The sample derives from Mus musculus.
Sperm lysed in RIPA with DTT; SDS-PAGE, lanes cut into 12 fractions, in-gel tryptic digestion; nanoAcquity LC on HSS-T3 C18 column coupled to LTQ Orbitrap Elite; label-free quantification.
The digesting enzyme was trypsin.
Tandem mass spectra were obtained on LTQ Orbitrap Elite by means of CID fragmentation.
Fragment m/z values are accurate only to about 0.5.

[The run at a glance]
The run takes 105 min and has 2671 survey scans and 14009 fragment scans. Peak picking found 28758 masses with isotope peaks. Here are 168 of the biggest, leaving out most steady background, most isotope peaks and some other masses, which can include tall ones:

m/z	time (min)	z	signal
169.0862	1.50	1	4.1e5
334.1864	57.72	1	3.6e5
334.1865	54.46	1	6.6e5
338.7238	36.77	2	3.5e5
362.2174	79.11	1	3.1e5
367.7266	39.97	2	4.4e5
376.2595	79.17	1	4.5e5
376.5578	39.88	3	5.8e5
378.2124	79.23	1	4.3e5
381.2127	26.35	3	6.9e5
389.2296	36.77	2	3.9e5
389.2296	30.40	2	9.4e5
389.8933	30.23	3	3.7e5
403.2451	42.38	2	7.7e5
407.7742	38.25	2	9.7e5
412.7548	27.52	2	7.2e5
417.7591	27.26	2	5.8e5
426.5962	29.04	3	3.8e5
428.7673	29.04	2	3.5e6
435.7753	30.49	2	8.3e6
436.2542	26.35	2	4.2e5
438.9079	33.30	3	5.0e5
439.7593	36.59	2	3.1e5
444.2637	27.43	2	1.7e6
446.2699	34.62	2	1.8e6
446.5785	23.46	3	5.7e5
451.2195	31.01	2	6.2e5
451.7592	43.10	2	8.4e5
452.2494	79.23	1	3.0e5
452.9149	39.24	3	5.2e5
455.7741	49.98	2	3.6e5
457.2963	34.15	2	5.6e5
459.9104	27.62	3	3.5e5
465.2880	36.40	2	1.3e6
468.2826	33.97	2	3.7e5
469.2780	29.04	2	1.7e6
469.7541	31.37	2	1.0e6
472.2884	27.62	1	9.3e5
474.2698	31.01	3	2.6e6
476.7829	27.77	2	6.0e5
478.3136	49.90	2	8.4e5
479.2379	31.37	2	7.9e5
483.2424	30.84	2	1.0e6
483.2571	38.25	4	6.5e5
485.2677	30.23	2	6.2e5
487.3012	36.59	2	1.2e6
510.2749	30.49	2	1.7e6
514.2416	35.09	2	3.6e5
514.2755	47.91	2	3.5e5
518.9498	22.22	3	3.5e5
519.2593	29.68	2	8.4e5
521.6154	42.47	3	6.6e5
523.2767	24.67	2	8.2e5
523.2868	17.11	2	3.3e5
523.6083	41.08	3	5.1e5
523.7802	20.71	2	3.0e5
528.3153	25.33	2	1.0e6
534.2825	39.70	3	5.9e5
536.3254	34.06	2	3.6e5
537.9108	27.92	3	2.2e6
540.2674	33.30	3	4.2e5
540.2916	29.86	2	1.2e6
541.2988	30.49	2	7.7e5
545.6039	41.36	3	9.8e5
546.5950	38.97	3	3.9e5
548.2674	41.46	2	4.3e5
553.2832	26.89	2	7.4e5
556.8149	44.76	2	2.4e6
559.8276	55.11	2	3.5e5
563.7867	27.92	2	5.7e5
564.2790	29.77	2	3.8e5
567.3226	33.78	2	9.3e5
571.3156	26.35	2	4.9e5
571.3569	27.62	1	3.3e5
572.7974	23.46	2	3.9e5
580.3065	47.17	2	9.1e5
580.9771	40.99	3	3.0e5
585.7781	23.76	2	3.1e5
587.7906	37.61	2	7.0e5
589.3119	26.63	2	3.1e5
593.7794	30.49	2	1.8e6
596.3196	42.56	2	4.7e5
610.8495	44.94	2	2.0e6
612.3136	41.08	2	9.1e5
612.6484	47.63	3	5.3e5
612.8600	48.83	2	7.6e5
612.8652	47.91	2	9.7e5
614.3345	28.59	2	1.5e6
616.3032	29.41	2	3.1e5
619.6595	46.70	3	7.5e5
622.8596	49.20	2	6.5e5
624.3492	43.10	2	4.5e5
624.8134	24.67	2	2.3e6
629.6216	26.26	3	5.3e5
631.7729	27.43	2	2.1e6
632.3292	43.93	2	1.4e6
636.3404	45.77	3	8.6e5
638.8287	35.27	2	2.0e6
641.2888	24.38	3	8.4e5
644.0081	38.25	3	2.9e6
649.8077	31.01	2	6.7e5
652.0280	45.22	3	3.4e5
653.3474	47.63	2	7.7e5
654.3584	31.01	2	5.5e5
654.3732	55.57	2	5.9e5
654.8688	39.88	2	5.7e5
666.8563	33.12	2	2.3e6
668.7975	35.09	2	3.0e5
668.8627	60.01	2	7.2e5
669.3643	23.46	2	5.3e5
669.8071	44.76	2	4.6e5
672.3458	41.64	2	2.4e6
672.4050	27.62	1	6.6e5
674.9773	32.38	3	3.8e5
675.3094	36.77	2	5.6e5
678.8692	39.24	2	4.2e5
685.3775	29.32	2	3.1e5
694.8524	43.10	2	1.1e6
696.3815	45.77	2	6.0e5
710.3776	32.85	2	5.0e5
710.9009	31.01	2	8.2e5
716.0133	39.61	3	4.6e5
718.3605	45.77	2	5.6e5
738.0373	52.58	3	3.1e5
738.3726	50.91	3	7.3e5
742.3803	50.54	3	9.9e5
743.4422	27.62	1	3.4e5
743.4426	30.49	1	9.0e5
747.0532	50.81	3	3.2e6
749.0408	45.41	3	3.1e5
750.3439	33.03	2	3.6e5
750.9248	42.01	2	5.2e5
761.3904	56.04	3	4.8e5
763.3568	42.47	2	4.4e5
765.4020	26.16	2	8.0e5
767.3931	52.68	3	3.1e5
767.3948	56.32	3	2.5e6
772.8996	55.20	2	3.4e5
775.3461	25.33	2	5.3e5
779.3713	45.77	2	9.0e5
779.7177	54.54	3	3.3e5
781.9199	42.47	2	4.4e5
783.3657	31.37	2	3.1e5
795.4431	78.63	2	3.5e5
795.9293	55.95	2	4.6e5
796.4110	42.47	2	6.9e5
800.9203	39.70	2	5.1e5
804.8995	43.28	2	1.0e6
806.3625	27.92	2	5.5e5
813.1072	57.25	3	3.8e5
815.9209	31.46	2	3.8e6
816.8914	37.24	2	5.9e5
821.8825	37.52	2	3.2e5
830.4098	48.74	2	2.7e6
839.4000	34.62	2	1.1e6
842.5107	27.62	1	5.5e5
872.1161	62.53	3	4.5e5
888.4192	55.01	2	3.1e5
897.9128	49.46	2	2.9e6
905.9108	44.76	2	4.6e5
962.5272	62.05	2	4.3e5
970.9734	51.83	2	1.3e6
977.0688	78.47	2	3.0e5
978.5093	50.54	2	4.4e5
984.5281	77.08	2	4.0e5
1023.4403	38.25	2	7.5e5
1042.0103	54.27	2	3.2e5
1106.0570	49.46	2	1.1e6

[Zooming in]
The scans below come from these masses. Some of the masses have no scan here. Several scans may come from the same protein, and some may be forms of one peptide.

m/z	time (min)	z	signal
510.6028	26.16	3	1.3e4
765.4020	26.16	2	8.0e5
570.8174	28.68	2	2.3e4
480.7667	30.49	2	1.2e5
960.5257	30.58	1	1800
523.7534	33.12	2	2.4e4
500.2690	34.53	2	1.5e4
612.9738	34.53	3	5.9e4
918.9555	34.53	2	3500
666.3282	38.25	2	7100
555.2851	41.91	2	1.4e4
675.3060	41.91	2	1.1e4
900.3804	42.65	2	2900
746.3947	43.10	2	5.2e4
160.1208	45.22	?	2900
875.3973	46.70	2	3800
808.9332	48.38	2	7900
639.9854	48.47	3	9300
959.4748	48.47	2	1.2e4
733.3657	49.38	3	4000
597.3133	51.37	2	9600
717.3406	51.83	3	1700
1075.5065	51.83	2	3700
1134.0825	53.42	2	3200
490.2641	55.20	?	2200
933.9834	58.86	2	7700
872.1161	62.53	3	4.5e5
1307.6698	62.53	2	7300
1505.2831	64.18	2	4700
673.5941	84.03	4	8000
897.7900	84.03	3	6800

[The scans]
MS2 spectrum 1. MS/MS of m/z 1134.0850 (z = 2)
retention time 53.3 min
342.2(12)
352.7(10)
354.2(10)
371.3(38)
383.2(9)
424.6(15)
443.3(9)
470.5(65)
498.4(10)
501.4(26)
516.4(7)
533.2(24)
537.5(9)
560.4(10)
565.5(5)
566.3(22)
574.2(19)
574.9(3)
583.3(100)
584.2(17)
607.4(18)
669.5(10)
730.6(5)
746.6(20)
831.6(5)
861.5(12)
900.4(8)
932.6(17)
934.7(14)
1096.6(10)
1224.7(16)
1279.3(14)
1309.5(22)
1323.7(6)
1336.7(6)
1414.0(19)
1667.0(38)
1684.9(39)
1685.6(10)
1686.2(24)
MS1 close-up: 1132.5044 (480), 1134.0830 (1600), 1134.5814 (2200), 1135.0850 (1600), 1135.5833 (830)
Fragment annotation:
ion	m/z
y4	501.4
y6	730.6
y8	932.6
y10	1224.7
y11	1323.7
y14	1684.9
b3	342.2
b4	470.5
b5	583.3
b5-18	565.5
b5-17	566.3
b5 iso1	584.2
Best hit: IVEQIPTYVEYSDQTNVLR, 0.90
Source protein: Phospholipase B-like 1 (Plbd1, Q8VCI0)

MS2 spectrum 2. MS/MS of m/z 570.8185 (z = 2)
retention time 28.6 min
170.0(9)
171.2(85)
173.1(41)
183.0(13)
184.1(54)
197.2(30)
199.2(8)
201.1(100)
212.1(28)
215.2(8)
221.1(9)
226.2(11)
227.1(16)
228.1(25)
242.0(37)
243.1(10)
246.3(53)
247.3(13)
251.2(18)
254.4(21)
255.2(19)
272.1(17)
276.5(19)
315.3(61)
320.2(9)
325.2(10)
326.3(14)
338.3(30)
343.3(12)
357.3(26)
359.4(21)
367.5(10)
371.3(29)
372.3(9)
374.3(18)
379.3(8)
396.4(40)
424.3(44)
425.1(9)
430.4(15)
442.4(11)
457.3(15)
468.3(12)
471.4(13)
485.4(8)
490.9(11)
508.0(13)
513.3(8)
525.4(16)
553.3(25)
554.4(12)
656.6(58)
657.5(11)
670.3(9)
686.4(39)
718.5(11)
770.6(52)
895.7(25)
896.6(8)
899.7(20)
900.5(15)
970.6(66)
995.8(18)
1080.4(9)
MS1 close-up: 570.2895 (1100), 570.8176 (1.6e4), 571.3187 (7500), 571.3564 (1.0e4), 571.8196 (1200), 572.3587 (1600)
Fragment annotation:
ion	m/z
y2	246.3
y3	359.4
y4	430.4
y6	656.6
y7	770.6
y8	899.7
y9	970.6
b2	171.2
b3	242.0
b4	371.3
b5	485.4
b9	895.7
b5-17	468.3
a4	343.3
b4 iso1	372.3
y6 iso1	657.5
b9 iso1	896.6
Best hit: VAAENPEAIVK, 0.99
Source protein: Succinate--CoA ligase [ADP-forming] subunit beta, mitochondrial (Sucla2, Q9Z2I9)

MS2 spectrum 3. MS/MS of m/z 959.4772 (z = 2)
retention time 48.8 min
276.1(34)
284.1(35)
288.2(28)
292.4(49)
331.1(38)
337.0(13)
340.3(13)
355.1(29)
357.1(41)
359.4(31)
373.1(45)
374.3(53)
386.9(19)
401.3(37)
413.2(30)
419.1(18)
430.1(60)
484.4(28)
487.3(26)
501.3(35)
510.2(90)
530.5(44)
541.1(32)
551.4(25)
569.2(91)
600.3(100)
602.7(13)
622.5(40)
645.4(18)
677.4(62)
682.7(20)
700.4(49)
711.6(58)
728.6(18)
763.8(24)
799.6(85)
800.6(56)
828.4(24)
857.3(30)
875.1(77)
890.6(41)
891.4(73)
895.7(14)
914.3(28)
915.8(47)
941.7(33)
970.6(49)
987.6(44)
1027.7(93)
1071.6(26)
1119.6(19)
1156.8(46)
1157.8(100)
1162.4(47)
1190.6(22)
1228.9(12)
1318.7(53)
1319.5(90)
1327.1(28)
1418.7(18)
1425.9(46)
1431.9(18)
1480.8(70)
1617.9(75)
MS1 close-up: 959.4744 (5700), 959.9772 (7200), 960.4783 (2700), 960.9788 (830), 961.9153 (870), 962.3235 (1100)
Fragment annotation:
ion	m/z
y3	374.3
y4	487.3
y5	600.3
y6	728.6
y7	799.6
y9	1027.7
y10	1156.8
b4	430.1
b5	501.3
b8	891.4
b10	1119.6
b11	1190.6
b12	1318.7
b3-18	284.1
b4-17	413.2
y7 iso1	800.6
Best hit: GPM[Oxidation]QAM[Oxidation]NEIDAQLLLNK, 0.99
Source protein: Equatorin (Eqtn, Q9D9V2)

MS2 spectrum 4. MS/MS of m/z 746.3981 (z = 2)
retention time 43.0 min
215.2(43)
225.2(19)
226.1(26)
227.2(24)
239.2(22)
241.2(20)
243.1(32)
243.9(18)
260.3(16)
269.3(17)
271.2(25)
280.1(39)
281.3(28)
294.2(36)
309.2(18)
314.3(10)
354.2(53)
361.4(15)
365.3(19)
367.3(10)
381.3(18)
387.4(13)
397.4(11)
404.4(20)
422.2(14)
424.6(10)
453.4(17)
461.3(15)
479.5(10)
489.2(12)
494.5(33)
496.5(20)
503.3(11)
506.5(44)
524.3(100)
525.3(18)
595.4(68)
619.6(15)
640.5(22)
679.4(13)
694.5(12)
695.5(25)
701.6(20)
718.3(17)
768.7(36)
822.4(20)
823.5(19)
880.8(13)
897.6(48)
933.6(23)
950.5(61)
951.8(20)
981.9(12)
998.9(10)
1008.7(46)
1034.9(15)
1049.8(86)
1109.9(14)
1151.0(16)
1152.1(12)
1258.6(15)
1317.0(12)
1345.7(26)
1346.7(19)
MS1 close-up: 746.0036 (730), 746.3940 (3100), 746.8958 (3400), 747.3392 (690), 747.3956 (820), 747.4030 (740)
Fragment annotation:
ion	m/z
y2	294.2
y3	365.3
y4	494.5
y5	595.4
y6	694.5
y7	822.4
y8	950.5
y9	1049.8
b4	271.2
b10	897.6
b14	1345.7
y8-17	933.6
b7-18	524.3
a4	243.1
a5	314.3
b7-18 iso1	525.3
b14 iso1	1346.7
Best hit: VGGGATVQQVTEAFK, 0.99
Source protein: Succinate--CoA ligase [ADP-forming] subunit beta, mitochondrial (Sucla2, Q9Z2I9)

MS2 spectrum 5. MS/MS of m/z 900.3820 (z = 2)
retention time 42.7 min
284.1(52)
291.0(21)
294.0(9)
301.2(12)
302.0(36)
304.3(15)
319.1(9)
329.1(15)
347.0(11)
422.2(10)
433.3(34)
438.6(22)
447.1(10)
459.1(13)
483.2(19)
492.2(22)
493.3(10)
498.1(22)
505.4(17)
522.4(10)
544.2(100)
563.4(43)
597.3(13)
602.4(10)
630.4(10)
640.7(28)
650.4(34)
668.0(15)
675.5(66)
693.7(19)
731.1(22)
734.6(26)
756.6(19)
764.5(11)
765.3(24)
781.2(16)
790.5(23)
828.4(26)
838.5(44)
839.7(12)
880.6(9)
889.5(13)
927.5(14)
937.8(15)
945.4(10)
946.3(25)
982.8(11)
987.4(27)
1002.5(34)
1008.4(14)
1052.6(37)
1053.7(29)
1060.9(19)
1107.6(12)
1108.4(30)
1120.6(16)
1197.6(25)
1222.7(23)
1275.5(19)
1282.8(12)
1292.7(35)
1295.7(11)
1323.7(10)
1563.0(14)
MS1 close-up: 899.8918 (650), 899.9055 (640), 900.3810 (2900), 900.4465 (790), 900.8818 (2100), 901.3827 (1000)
Fragment annotation:
ion	m/z
y2	304.3
y3	433.3
y5	675.5
y6	838.5
y7	937.8
y8	1052.6
y10	1295.7
b3	319.1
b4	505.4
b3-18	301.2
b5-17	602.4
b8-17	945.4
b9-18	1107.6
b9-17	1108.4
y6 iso1	839.7
y8 iso1	1053.7
Best hit: M[Oxidation]GNWNEDVYLEEER, 0.99
Source protein: Cilia- and flagella-associated protein 161 (Cfap161, Q6P8Y0)

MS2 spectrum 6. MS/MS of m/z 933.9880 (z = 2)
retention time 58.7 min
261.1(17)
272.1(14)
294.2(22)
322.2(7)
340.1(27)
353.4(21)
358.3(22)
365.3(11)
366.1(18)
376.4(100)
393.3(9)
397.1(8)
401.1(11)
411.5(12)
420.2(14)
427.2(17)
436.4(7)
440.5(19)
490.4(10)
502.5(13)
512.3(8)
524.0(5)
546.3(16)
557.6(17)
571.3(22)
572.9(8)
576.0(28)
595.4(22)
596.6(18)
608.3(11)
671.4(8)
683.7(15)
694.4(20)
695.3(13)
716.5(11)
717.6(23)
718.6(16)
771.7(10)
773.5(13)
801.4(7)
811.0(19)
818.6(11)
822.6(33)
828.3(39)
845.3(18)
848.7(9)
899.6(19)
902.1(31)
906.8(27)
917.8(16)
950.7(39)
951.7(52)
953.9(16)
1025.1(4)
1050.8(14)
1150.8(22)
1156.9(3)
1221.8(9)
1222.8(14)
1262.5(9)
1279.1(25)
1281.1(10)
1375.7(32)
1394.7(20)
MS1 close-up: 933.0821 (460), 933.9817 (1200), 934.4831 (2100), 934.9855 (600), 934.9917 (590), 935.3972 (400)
Compared with scan 4, this peptide measures about 375.18 Da heavier. The peaks in common include scan 4's y2, y3, y5, y6, y7 and y8.
Fragment annotation:
ion	m/z
y2	294.2
y3	365.3
y5	595.4
y6	694.4
y7	822.6
y8	950.7
y10	1150.8
y10(2+)	576.0
y11	1221.8
b2	261.1
b3	376.4
b8	717.6
b9	818.6
b10	917.8
b3-18	358.3
b9-17	801.4
b10-18	899.6
b12-17	1156.9
Best hit: FLDVGGGATVQQVTEAFK, 0.99
Source protein: Succinate--CoA ligase [ADP-forming] subunit beta, mitochondrial (Sucla2, Q9Z2I9)

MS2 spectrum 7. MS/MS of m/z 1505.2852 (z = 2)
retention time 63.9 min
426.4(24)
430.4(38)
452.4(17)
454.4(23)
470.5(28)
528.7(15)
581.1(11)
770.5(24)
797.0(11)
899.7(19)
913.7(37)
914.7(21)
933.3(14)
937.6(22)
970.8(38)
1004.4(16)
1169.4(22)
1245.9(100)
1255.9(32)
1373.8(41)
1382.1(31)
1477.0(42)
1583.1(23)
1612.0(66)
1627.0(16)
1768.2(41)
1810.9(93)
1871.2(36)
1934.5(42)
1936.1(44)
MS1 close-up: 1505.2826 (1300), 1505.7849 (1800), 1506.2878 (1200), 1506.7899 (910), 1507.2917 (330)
Against scan 2, the neutral mass is about 1868.93 Da heavier. Shared peaks include that scan's y4, y7 and y9.
Fragment annotation:
ion	m/z
y4	430.4
y7	770.5
y9	970.8
y12	1255.9
y15	1612.0
y17	1768.2
y19-17	1936.1
y8 or b9	899.7
Best hit: SFQGPVLIGSAQGGVNIEDVAAENPEAIVK, 0.60; alternatively other, 0.40
Source protein: Succinate--CoA ligase [ADP-forming] subunit beta, mitochondrial (Sucla2, Q9Z2I9), if the peptide is right

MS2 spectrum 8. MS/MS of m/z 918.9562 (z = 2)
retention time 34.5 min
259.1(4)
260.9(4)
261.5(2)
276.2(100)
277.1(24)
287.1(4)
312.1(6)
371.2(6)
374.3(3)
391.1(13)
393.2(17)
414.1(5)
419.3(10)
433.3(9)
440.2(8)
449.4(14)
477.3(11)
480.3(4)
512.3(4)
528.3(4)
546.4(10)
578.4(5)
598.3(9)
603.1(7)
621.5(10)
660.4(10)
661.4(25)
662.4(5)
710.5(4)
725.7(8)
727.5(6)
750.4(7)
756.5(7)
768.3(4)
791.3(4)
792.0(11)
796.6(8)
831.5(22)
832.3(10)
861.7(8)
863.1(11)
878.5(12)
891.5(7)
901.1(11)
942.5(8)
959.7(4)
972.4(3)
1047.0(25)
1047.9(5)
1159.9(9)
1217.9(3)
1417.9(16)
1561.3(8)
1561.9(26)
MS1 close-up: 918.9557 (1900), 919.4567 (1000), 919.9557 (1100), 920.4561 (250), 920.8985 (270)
Fragment annotation:
ion	m/z
y2	276.2
y3	391.1
y5	621.5
y7	831.5
y8	959.7
y8(2+)	480.3
y9	1047.0
y10	1159.9
y13(2+)	768.3
b7	791.3
b8	878.5
b14	1561.9
y3-17	374.3
y8-17	942.5
b4-17	433.3
b5-17	546.4
b6-18	660.4
b6-17	661.4
b6-17 iso1	662.4
y7 iso1	832.3
y9 iso1	1047.9
Best hit: SNTM[Oxidation]LDISKPITEDTR, 0.99
Source protein: Cilia- and flagella-associated protein 161 (Cfap161, Q6P8Y0)

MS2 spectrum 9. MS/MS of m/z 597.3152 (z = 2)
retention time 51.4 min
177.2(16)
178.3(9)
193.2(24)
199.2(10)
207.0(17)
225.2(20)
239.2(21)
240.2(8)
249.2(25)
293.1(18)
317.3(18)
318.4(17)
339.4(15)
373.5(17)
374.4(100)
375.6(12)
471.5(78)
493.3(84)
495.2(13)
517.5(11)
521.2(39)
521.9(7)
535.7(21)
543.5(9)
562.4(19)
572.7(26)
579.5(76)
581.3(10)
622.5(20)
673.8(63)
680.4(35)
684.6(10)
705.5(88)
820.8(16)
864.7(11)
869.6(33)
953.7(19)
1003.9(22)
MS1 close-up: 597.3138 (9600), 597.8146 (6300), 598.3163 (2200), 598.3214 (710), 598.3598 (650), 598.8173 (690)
Fragment annotation:
ion	m/z
y4	471.5
y5	572.7
y6	673.8
y7	820.8
b4	521.2
b5	622.5
b6-18	705.5
y3 or b3	374.4
Best hit: [Gln->pyro-Glu]-QYVFTTPNIK, 0.98
Source protein: Equatorin (Eqtn, Q9D9V2)

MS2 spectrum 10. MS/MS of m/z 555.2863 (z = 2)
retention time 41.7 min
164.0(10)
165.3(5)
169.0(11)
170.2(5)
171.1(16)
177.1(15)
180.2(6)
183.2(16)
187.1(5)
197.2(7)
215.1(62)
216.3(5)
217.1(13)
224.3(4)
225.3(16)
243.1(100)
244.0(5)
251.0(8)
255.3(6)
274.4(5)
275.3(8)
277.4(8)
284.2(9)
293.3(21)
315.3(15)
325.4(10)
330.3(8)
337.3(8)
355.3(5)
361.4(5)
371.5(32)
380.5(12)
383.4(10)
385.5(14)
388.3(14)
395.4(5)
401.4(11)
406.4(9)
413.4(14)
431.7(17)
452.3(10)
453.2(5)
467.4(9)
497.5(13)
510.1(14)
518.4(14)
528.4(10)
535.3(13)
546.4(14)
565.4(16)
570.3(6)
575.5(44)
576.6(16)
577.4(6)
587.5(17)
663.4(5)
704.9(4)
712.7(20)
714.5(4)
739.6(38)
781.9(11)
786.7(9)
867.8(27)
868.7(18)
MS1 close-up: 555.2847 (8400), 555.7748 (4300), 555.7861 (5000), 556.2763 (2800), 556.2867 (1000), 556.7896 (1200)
Fragment annotation:
ion	m/z
y2	274.4
y3	371.5
y4	518.4
y5	575.5
y7	867.8
b2	243.1
b3	406.4
b4	535.3
b6	739.6
b2-18	225.3
b3-18	388.3
a2	215.1
precursor-18(2+)	546.4
y5 iso1	576.6
y7 iso1	868.7
Best hit: LEYEGFPVR, 0.95
Source protein: Cilia- and flagella-associated protein 161 (Cfap161, Q6P8Y0)

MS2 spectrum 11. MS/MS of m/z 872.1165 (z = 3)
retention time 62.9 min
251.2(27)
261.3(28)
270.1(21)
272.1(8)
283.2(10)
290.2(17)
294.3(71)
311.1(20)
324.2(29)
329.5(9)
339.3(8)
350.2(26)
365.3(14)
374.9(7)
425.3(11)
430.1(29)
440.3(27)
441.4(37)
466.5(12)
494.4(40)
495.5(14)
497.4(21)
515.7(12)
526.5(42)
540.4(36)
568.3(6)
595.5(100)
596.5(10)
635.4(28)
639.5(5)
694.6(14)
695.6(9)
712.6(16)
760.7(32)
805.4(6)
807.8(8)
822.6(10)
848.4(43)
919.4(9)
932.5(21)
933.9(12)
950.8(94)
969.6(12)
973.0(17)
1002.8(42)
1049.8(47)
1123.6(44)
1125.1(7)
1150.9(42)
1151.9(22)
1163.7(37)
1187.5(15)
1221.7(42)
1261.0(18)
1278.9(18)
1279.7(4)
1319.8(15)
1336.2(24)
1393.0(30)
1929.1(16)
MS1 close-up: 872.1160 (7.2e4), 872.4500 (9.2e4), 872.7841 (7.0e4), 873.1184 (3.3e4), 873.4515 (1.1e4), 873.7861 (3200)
Compared with scan 6, this peptide measures about 747.37 Da heavier. The peaks in common include that scan's y2, y5, y6, y7, y8, y10 and y11. Shifted by that mass: that scan's b3 to 1123.6 (b11 here).
Fragment annotation:
ion	m/z
y2	294.3
y4	494.4
y5	595.5
y6	694.6
y7	822.6
y8	950.8
y9	1049.8
y10	1150.9
y11	1221.7
y12	1278.9
y14	1393.0
b2	251.2
b5	466.5
b8(2+)	374.9
b11	1123.6
y7-17	805.4
y12-18	1261.0
b3-18	290.2
b14-17	1319.8
b4 or y3	365.3
y4 iso1	495.5
y5 iso1	596.5
y10 iso1	1151.9
Best hit: LHGGTPANFLDVGGGATVQQVTEAFK, 0.99
Source protein: Succinate--CoA ligase [ADP-forming] subunit beta, mitochondrial (Sucla2, Q9Z2I9)

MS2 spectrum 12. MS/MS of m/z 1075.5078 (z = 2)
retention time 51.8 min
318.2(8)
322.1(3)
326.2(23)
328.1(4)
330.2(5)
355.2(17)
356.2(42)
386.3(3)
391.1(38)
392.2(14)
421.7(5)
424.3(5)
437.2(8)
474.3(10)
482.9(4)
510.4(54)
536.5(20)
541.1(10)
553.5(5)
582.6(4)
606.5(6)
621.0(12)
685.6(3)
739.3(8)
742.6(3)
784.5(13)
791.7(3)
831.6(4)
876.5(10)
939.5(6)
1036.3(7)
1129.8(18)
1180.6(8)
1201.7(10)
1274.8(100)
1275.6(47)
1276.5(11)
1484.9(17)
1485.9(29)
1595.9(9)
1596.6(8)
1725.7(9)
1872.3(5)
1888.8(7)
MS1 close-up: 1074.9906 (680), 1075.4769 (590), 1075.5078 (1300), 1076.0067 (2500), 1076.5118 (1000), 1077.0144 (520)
Fragment annotation:
ion	m/z
y5	606.5
y9(2+)	510.4
y12	1274.8
y14	1484.9
b7	876.5
b17	1888.8
y13-18(2+)	685.6
y15-17	1595.9
y3 or b3	391.1
Best hit: DQFFQPIPASDLNATNEDK, 0.90
Source protein: Equatorin (Eqtn, Q9D9V2)

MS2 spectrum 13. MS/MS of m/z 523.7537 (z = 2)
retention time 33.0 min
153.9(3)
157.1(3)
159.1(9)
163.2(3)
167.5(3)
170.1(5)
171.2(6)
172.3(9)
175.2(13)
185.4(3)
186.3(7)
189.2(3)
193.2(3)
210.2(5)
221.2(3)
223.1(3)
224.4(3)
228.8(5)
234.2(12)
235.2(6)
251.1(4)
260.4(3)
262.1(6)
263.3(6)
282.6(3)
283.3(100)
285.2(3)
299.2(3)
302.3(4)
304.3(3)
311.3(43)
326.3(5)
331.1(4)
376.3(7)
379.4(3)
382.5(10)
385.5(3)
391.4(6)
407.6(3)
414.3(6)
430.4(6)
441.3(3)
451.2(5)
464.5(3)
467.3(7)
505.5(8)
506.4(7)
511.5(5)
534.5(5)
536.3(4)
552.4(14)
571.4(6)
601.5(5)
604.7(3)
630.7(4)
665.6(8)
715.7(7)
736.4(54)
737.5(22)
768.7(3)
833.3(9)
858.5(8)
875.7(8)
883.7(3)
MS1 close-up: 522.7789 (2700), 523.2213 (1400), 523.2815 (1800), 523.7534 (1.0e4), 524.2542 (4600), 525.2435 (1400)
Fragment annotation:
ion	m/z
y1	175.2
y2	304.3
y4	552.4
y5	665.6
y6	736.4
y7	883.7
b2	311.3
b3	382.5
y4-18	534.5
a2	283.3
y6 iso1	737.5
Best hit: YFAITM[Oxidation]ER, 0.99
Source protein: Succinate--CoA ligase [ADP-forming] subunit beta, mitochondrial (Sucla2, Q9Z2I9)

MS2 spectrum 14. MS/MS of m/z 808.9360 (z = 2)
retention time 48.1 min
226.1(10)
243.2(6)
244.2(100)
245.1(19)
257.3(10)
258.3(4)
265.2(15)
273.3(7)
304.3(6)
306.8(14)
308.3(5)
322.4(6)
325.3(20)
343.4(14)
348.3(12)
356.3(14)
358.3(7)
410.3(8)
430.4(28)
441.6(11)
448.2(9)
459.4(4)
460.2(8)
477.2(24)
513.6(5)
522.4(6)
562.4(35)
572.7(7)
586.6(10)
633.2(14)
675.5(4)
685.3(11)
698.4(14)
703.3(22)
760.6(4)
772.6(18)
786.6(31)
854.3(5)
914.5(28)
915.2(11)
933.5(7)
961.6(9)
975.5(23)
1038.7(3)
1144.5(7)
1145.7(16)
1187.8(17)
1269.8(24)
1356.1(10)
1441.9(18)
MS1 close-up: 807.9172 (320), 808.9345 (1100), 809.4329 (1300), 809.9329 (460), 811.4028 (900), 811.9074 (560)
Fragment annotation:
ion	m/z
y2	244.2
y3	343.4
y4	430.4
y6	586.6
y8	786.6
y9	914.5
y12	1269.8
b3	348.3
b4	477.2
b6	703.3
b11	1187.8
y2-18	226.1
y3-18	325.3
b4-18	459.4
b4-17	460.2
b6-18	685.3
a5	562.4
a6	675.5
Best hit: LSM[Oxidation]ELLQEAGVSVPK, 0.99
Source protein: Succinate--CoA ligase [ADP-forming] subunit beta, mitochondrial (Sucla2, Q9Z2I9)

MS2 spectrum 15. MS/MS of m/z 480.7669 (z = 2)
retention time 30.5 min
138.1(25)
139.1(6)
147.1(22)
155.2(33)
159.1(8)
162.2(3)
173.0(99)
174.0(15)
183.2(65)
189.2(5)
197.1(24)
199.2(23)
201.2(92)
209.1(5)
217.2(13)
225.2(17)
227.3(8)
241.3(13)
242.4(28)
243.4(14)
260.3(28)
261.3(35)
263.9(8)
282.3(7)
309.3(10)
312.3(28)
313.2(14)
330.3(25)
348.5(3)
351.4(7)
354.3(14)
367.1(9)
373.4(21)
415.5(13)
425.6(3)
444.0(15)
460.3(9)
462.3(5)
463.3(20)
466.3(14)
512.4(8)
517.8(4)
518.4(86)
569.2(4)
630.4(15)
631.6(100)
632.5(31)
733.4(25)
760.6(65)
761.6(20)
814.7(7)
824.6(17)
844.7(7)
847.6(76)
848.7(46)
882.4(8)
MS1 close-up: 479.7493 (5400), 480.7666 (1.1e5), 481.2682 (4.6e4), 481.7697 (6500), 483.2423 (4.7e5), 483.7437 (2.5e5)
Fragment annotation:
ion	m/z
y1	147.1
y2	260.3
y4	518.4
y5	631.6
y6	760.6
y7	847.6
b2	201.2
b3	330.3
b7	814.7
y2-18	242.4
b2-18	183.2
b3-18	312.3
y5 iso1	632.5
y6 iso1	761.6
y7 iso1	848.7
Best hit: LSELEEIK, 0.99
Source protein: Equatorin (Eqtn, Q9D9V2)

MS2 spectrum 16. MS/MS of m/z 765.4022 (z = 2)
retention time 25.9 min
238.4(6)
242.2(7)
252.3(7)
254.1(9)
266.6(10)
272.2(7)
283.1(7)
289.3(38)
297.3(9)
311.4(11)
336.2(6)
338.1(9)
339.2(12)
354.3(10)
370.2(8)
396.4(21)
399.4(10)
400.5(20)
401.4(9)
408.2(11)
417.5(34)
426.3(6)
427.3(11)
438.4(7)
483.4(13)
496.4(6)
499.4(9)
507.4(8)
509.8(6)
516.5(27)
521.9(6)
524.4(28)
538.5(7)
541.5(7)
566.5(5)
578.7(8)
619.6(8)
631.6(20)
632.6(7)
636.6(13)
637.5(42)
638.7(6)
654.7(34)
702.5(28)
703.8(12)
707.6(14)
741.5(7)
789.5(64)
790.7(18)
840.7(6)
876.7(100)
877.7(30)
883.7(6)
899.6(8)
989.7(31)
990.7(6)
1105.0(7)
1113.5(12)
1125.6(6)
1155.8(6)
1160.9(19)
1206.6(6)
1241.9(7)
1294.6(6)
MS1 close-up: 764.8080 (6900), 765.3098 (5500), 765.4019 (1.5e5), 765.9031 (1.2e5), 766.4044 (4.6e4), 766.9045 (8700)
Fragment annotation:
ion	m/z
y3	289.3
y4	417.5
y5	516.5
y6	631.6
y7	702.5
y8	789.5
y9	876.7
y10	989.7
y12	1160.9
b3	242.2
b4	370.2
b5	427.3
b6	541.5
b7	654.7
b8	741.5
b10	899.6
b12	1113.5
b13	1241.9
y3-17	272.2
y4-17	400.5
y5-17	499.4
b6-17	524.4
b7-18	636.6
b7-17	637.5
a5 or y4-18	399.4
y6 iso1	632.6
b7-17 iso1	638.7
y8 iso1	790.7
y9 iso1	877.7
y10 iso1	990.7
Best hit: AVAQGNLSSADVQAAK, 0.99
Source protein: Cytochrome b-c1 complex subunit 2, mitochondrial (Uqcrc2, Q9DB77)

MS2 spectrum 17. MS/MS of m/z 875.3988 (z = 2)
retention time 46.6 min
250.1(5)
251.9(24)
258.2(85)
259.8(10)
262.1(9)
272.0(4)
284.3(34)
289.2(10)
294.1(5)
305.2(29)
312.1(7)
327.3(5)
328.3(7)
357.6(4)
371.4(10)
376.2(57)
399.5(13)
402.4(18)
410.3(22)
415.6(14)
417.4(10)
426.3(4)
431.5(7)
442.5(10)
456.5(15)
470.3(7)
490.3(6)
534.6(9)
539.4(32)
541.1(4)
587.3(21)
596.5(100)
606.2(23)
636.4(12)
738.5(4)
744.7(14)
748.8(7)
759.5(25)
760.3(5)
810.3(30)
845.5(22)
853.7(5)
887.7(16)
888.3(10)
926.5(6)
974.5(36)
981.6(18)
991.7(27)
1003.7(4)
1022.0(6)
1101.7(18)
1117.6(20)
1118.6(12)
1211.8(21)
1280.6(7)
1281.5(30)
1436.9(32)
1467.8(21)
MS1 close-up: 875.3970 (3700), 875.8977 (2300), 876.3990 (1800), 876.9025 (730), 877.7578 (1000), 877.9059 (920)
Fragment annotation:
ion	m/z
y2	289.2
y3	376.2
y4	539.4
y5	596.5
y6	759.5
y7	888.3
y9	1117.6
y10	1280.6
b3	284.3
b4	470.3
b8	991.7
b10	1211.8
b7-17	845.5
b8-17	974.5
a4	442.5
y6 iso1	760.3
y9 iso1	1118.6
Best hit: LVAWYDNEYGYSNR, 0.99
Source protein: Glyceraldehyde-3-phosphate dehydrogenase, testis-specific (Gapdhs, Q64467)

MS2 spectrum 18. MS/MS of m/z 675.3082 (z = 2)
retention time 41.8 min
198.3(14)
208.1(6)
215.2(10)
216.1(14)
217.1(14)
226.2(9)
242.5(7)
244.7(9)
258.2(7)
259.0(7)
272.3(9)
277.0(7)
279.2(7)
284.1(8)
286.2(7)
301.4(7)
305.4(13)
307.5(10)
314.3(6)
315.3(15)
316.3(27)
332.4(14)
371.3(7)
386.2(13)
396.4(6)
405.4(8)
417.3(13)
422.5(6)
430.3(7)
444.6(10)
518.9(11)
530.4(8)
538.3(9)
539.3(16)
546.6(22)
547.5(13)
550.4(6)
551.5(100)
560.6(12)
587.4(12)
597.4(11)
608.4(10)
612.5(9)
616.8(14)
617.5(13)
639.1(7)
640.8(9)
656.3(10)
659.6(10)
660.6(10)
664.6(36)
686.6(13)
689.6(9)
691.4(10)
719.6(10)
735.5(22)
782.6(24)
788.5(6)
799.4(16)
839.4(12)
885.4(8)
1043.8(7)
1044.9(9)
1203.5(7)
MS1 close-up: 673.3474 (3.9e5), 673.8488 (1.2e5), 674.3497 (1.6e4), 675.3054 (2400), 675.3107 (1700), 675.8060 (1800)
Fragment annotation:
ion	m/z
y3	422.5
y4	551.5
y5	664.6
y6	735.5
b3	284.1
b4	371.3
b7	686.6
b8	799.4
b11	1203.5
y3-17	405.4
b6-18	597.4
b8-17	782.6
Best hit: [Gln->pyro-Glu]-QDGSPFAIEQM[Oxidation]K, 0.99
Source protein: 3-hydroxyisobutyryl-CoA hydrolase, mitochondrial (Hibch, Q8QZS1)

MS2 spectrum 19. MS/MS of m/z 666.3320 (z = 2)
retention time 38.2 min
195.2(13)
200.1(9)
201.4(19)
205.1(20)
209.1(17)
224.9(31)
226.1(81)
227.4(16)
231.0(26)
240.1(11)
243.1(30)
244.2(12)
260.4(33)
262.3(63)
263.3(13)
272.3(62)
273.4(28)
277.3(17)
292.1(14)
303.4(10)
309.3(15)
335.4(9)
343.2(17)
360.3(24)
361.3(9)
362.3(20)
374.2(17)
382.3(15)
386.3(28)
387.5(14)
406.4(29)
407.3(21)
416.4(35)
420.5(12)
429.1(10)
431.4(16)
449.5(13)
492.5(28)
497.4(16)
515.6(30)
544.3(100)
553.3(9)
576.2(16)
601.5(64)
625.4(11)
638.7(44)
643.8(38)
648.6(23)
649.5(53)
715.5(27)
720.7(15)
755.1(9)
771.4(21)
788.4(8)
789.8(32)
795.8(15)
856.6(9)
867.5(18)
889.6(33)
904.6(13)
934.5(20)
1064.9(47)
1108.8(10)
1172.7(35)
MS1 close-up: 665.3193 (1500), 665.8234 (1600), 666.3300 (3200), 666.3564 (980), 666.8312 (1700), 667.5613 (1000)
Fragment annotation:
ion	m/z
y2	272.3
y3	386.3
y5	544.3
y6	643.8
b2	243.1
b3	429.1
b4	576.2
b6	788.4
b7	889.6
y6-18	625.4
b2-17	226.1
b6-17	771.4
Best hit: NQWM[Oxidation]LVTGNPR, 0.99
Source protein: Cilia- and flagella-associated protein 161 (Cfap161, Q6P8Y0)

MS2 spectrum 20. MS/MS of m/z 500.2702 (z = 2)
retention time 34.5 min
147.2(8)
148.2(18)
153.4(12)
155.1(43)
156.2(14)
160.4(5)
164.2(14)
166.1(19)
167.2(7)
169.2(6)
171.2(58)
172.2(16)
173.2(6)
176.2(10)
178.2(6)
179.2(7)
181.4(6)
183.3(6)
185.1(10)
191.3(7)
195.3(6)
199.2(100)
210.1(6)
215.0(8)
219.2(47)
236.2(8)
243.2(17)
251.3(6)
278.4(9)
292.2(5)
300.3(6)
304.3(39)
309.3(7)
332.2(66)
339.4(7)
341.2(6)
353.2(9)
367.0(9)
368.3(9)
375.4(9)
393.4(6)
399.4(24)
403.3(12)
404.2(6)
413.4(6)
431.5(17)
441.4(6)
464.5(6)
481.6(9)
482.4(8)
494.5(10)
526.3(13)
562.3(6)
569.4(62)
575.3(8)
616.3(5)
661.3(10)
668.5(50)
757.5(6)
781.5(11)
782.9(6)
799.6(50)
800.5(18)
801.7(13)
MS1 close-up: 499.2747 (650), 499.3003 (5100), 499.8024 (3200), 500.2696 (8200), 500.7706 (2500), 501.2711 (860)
Fragment annotation:
ion	m/z
y1	156.2
y2	243.2
y4	399.4
y6	569.4
y7	668.5
y8	781.5
b2	219.2
b3	332.2
b4	431.5
b8	757.5
b4-18	413.4
a2	191.3
a3	304.3
a4	403.3
Best hit: M[Oxidation]ALVGLGVSH, 0.98
Source protein: Cytochrome b-c1 complex subunit 2, mitochondrial (Uqcrc2, Q9DB77)

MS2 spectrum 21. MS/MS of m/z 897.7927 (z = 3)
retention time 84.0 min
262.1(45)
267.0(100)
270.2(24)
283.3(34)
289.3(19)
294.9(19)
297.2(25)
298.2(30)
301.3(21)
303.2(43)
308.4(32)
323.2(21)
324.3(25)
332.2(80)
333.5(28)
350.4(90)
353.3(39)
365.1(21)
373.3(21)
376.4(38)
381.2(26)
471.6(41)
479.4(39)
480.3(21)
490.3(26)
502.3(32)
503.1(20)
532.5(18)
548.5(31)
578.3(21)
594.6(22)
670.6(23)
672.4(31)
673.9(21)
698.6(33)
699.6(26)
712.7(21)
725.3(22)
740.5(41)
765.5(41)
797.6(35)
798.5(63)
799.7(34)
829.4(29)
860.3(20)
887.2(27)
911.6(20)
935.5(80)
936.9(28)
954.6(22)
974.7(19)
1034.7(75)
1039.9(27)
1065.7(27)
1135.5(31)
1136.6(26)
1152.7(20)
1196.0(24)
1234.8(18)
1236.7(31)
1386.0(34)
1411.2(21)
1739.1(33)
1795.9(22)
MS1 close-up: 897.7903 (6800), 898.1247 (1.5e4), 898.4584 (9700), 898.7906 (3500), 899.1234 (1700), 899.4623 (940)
Fragment annotation:
ion	m/z
y3	376.4
y5	548.5
y7	798.5
y8	935.5
y9	1034.7
y10	1135.5
y11	1236.7
b3	350.4
b4	479.4
b5(2+)	297.2
b6	740.5
b7	797.6
b15(2+)	829.4
y7 iso1	799.7
y10 iso1	1136.6
Best hit: VIHENFGIVEGLM[Oxidation]TTVHSYTATQK, 0.99
Source protein: Glyceraldehyde-3-phosphate dehydrogenase, testis-specific (Gapdhs, Q64467)

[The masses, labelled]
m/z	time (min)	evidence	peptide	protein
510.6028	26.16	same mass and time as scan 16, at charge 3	AVAQGNLSSADVQAAK	Uqcrc2
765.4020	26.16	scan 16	AVAQGNLSSADVQAAK	Uqcrc2
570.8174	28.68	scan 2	VAAENPEAIVK	Sucla2
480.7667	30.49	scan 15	LSELEEIK	Eqtn
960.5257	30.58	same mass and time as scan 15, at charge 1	LSELEEIK	Eqtn
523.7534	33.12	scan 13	YFAITM[Oxidation]ER	Sucla2
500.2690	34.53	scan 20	M[Oxidation]ALVGLGVSH	Uqcrc2
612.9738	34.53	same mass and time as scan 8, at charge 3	SNTM[Oxidation]LDISKPITEDTR	Cfap161
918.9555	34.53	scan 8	SNTM[Oxidation]LDISKPITEDTR	Cfap161
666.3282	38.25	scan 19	NQWM[Oxidation]LVTGNPR	Cfap161
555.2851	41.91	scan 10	LEYEGFPVR	Cfap161
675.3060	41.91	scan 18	[Gln->pyro-Glu]-QDGSPFAIEQM[Oxidation]K	Hibch
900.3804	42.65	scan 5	M[Oxidation]GNWNEDVYLEEER	Cfap161
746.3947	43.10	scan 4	VGGGATVQQVTEAFK	Sucla2
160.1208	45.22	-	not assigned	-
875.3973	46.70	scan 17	LVAWYDNEYGYSNR	Gapdhs
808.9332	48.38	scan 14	LSM[Oxidation]ELLQEAGVSVPK	Sucla2
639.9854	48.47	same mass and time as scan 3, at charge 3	GPM[Oxidation]QAM[Oxidation]NEIDAQLLLNK	Eqtn
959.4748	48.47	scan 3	GPM[Oxidation]QAM[Oxidation]NEIDAQLLLNK	Eqtn
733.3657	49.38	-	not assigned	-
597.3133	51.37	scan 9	[Gln->pyro-Glu]-QYVFTTPNIK	Eqtn
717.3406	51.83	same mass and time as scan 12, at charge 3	DQFFQPIPASDLNATNEDK	Eqtn
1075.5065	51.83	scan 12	DQFFQPIPASDLNATNEDK	Eqtn
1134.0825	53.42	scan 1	IVEQIPTYVEYSDQTNVLR	Plbd1
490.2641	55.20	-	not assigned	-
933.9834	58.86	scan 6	FLDVGGGATVQQVTEAFK	Sucla2
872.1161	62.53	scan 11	LHGGTPANFLDVGGGATVQQVTEAFK	Sucla2
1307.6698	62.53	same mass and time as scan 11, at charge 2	LHGGTPANFLDVGGGATVQQVTEAFK	Sucla2
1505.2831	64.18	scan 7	SFQGPVLIGSAQGGVNIEDVAAENPEAIVK (uncertain)	Sucla2, if the peptide is right
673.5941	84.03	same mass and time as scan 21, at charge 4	VIHENFGIVEGLM[Oxidation]TTVHSYTATQK	Gapdhs
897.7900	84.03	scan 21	VIHENFGIVEGLM[Oxidation]TTVHSYTATQK	Gapdhs

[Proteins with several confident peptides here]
- Scans 2, 4, 6, 11, 13 and 14: 6 peptides of Succinate--CoA ligase [ADP-forming] subunit beta, mitochondrial (Sucla2, Q9Z2I9). These scans cover residues 59-73, 168-175, 195-205 and 337-362 of its 463 residues. Scan 7 may belong here too.
- Scans 3, 9, 12 and 15: 4 peptides of Equatorin (Eqtn, Q9D9V2). These scans cover residues 78-87, 155-181 and 315-331 of its 337 residues.
- Scans 5, 8, 10 and 19: 4 peptides of Cilia- and flagella-associated protein 161 (Cfap161, Q6P8Y0). These scans cover residues 12-25, 207-215, 265-275 and 278-293 of its 303 residues.
- Scans 16 and 20: 2 peptides of Cytochrome b-c1 complex subunit 2, mitochondrial (Uqcrc2, Q9DB77). These scans cover residues 218-227 and 360-375 of its 453 residues.
- Scans 17 and 21: 2 peptides of Glyceraldehyde-3-phosphate dehydrogenase, testis-specific (Gapdhs, Q64467). These scans cover residues 267-290 and 414-427 of its 440 residues.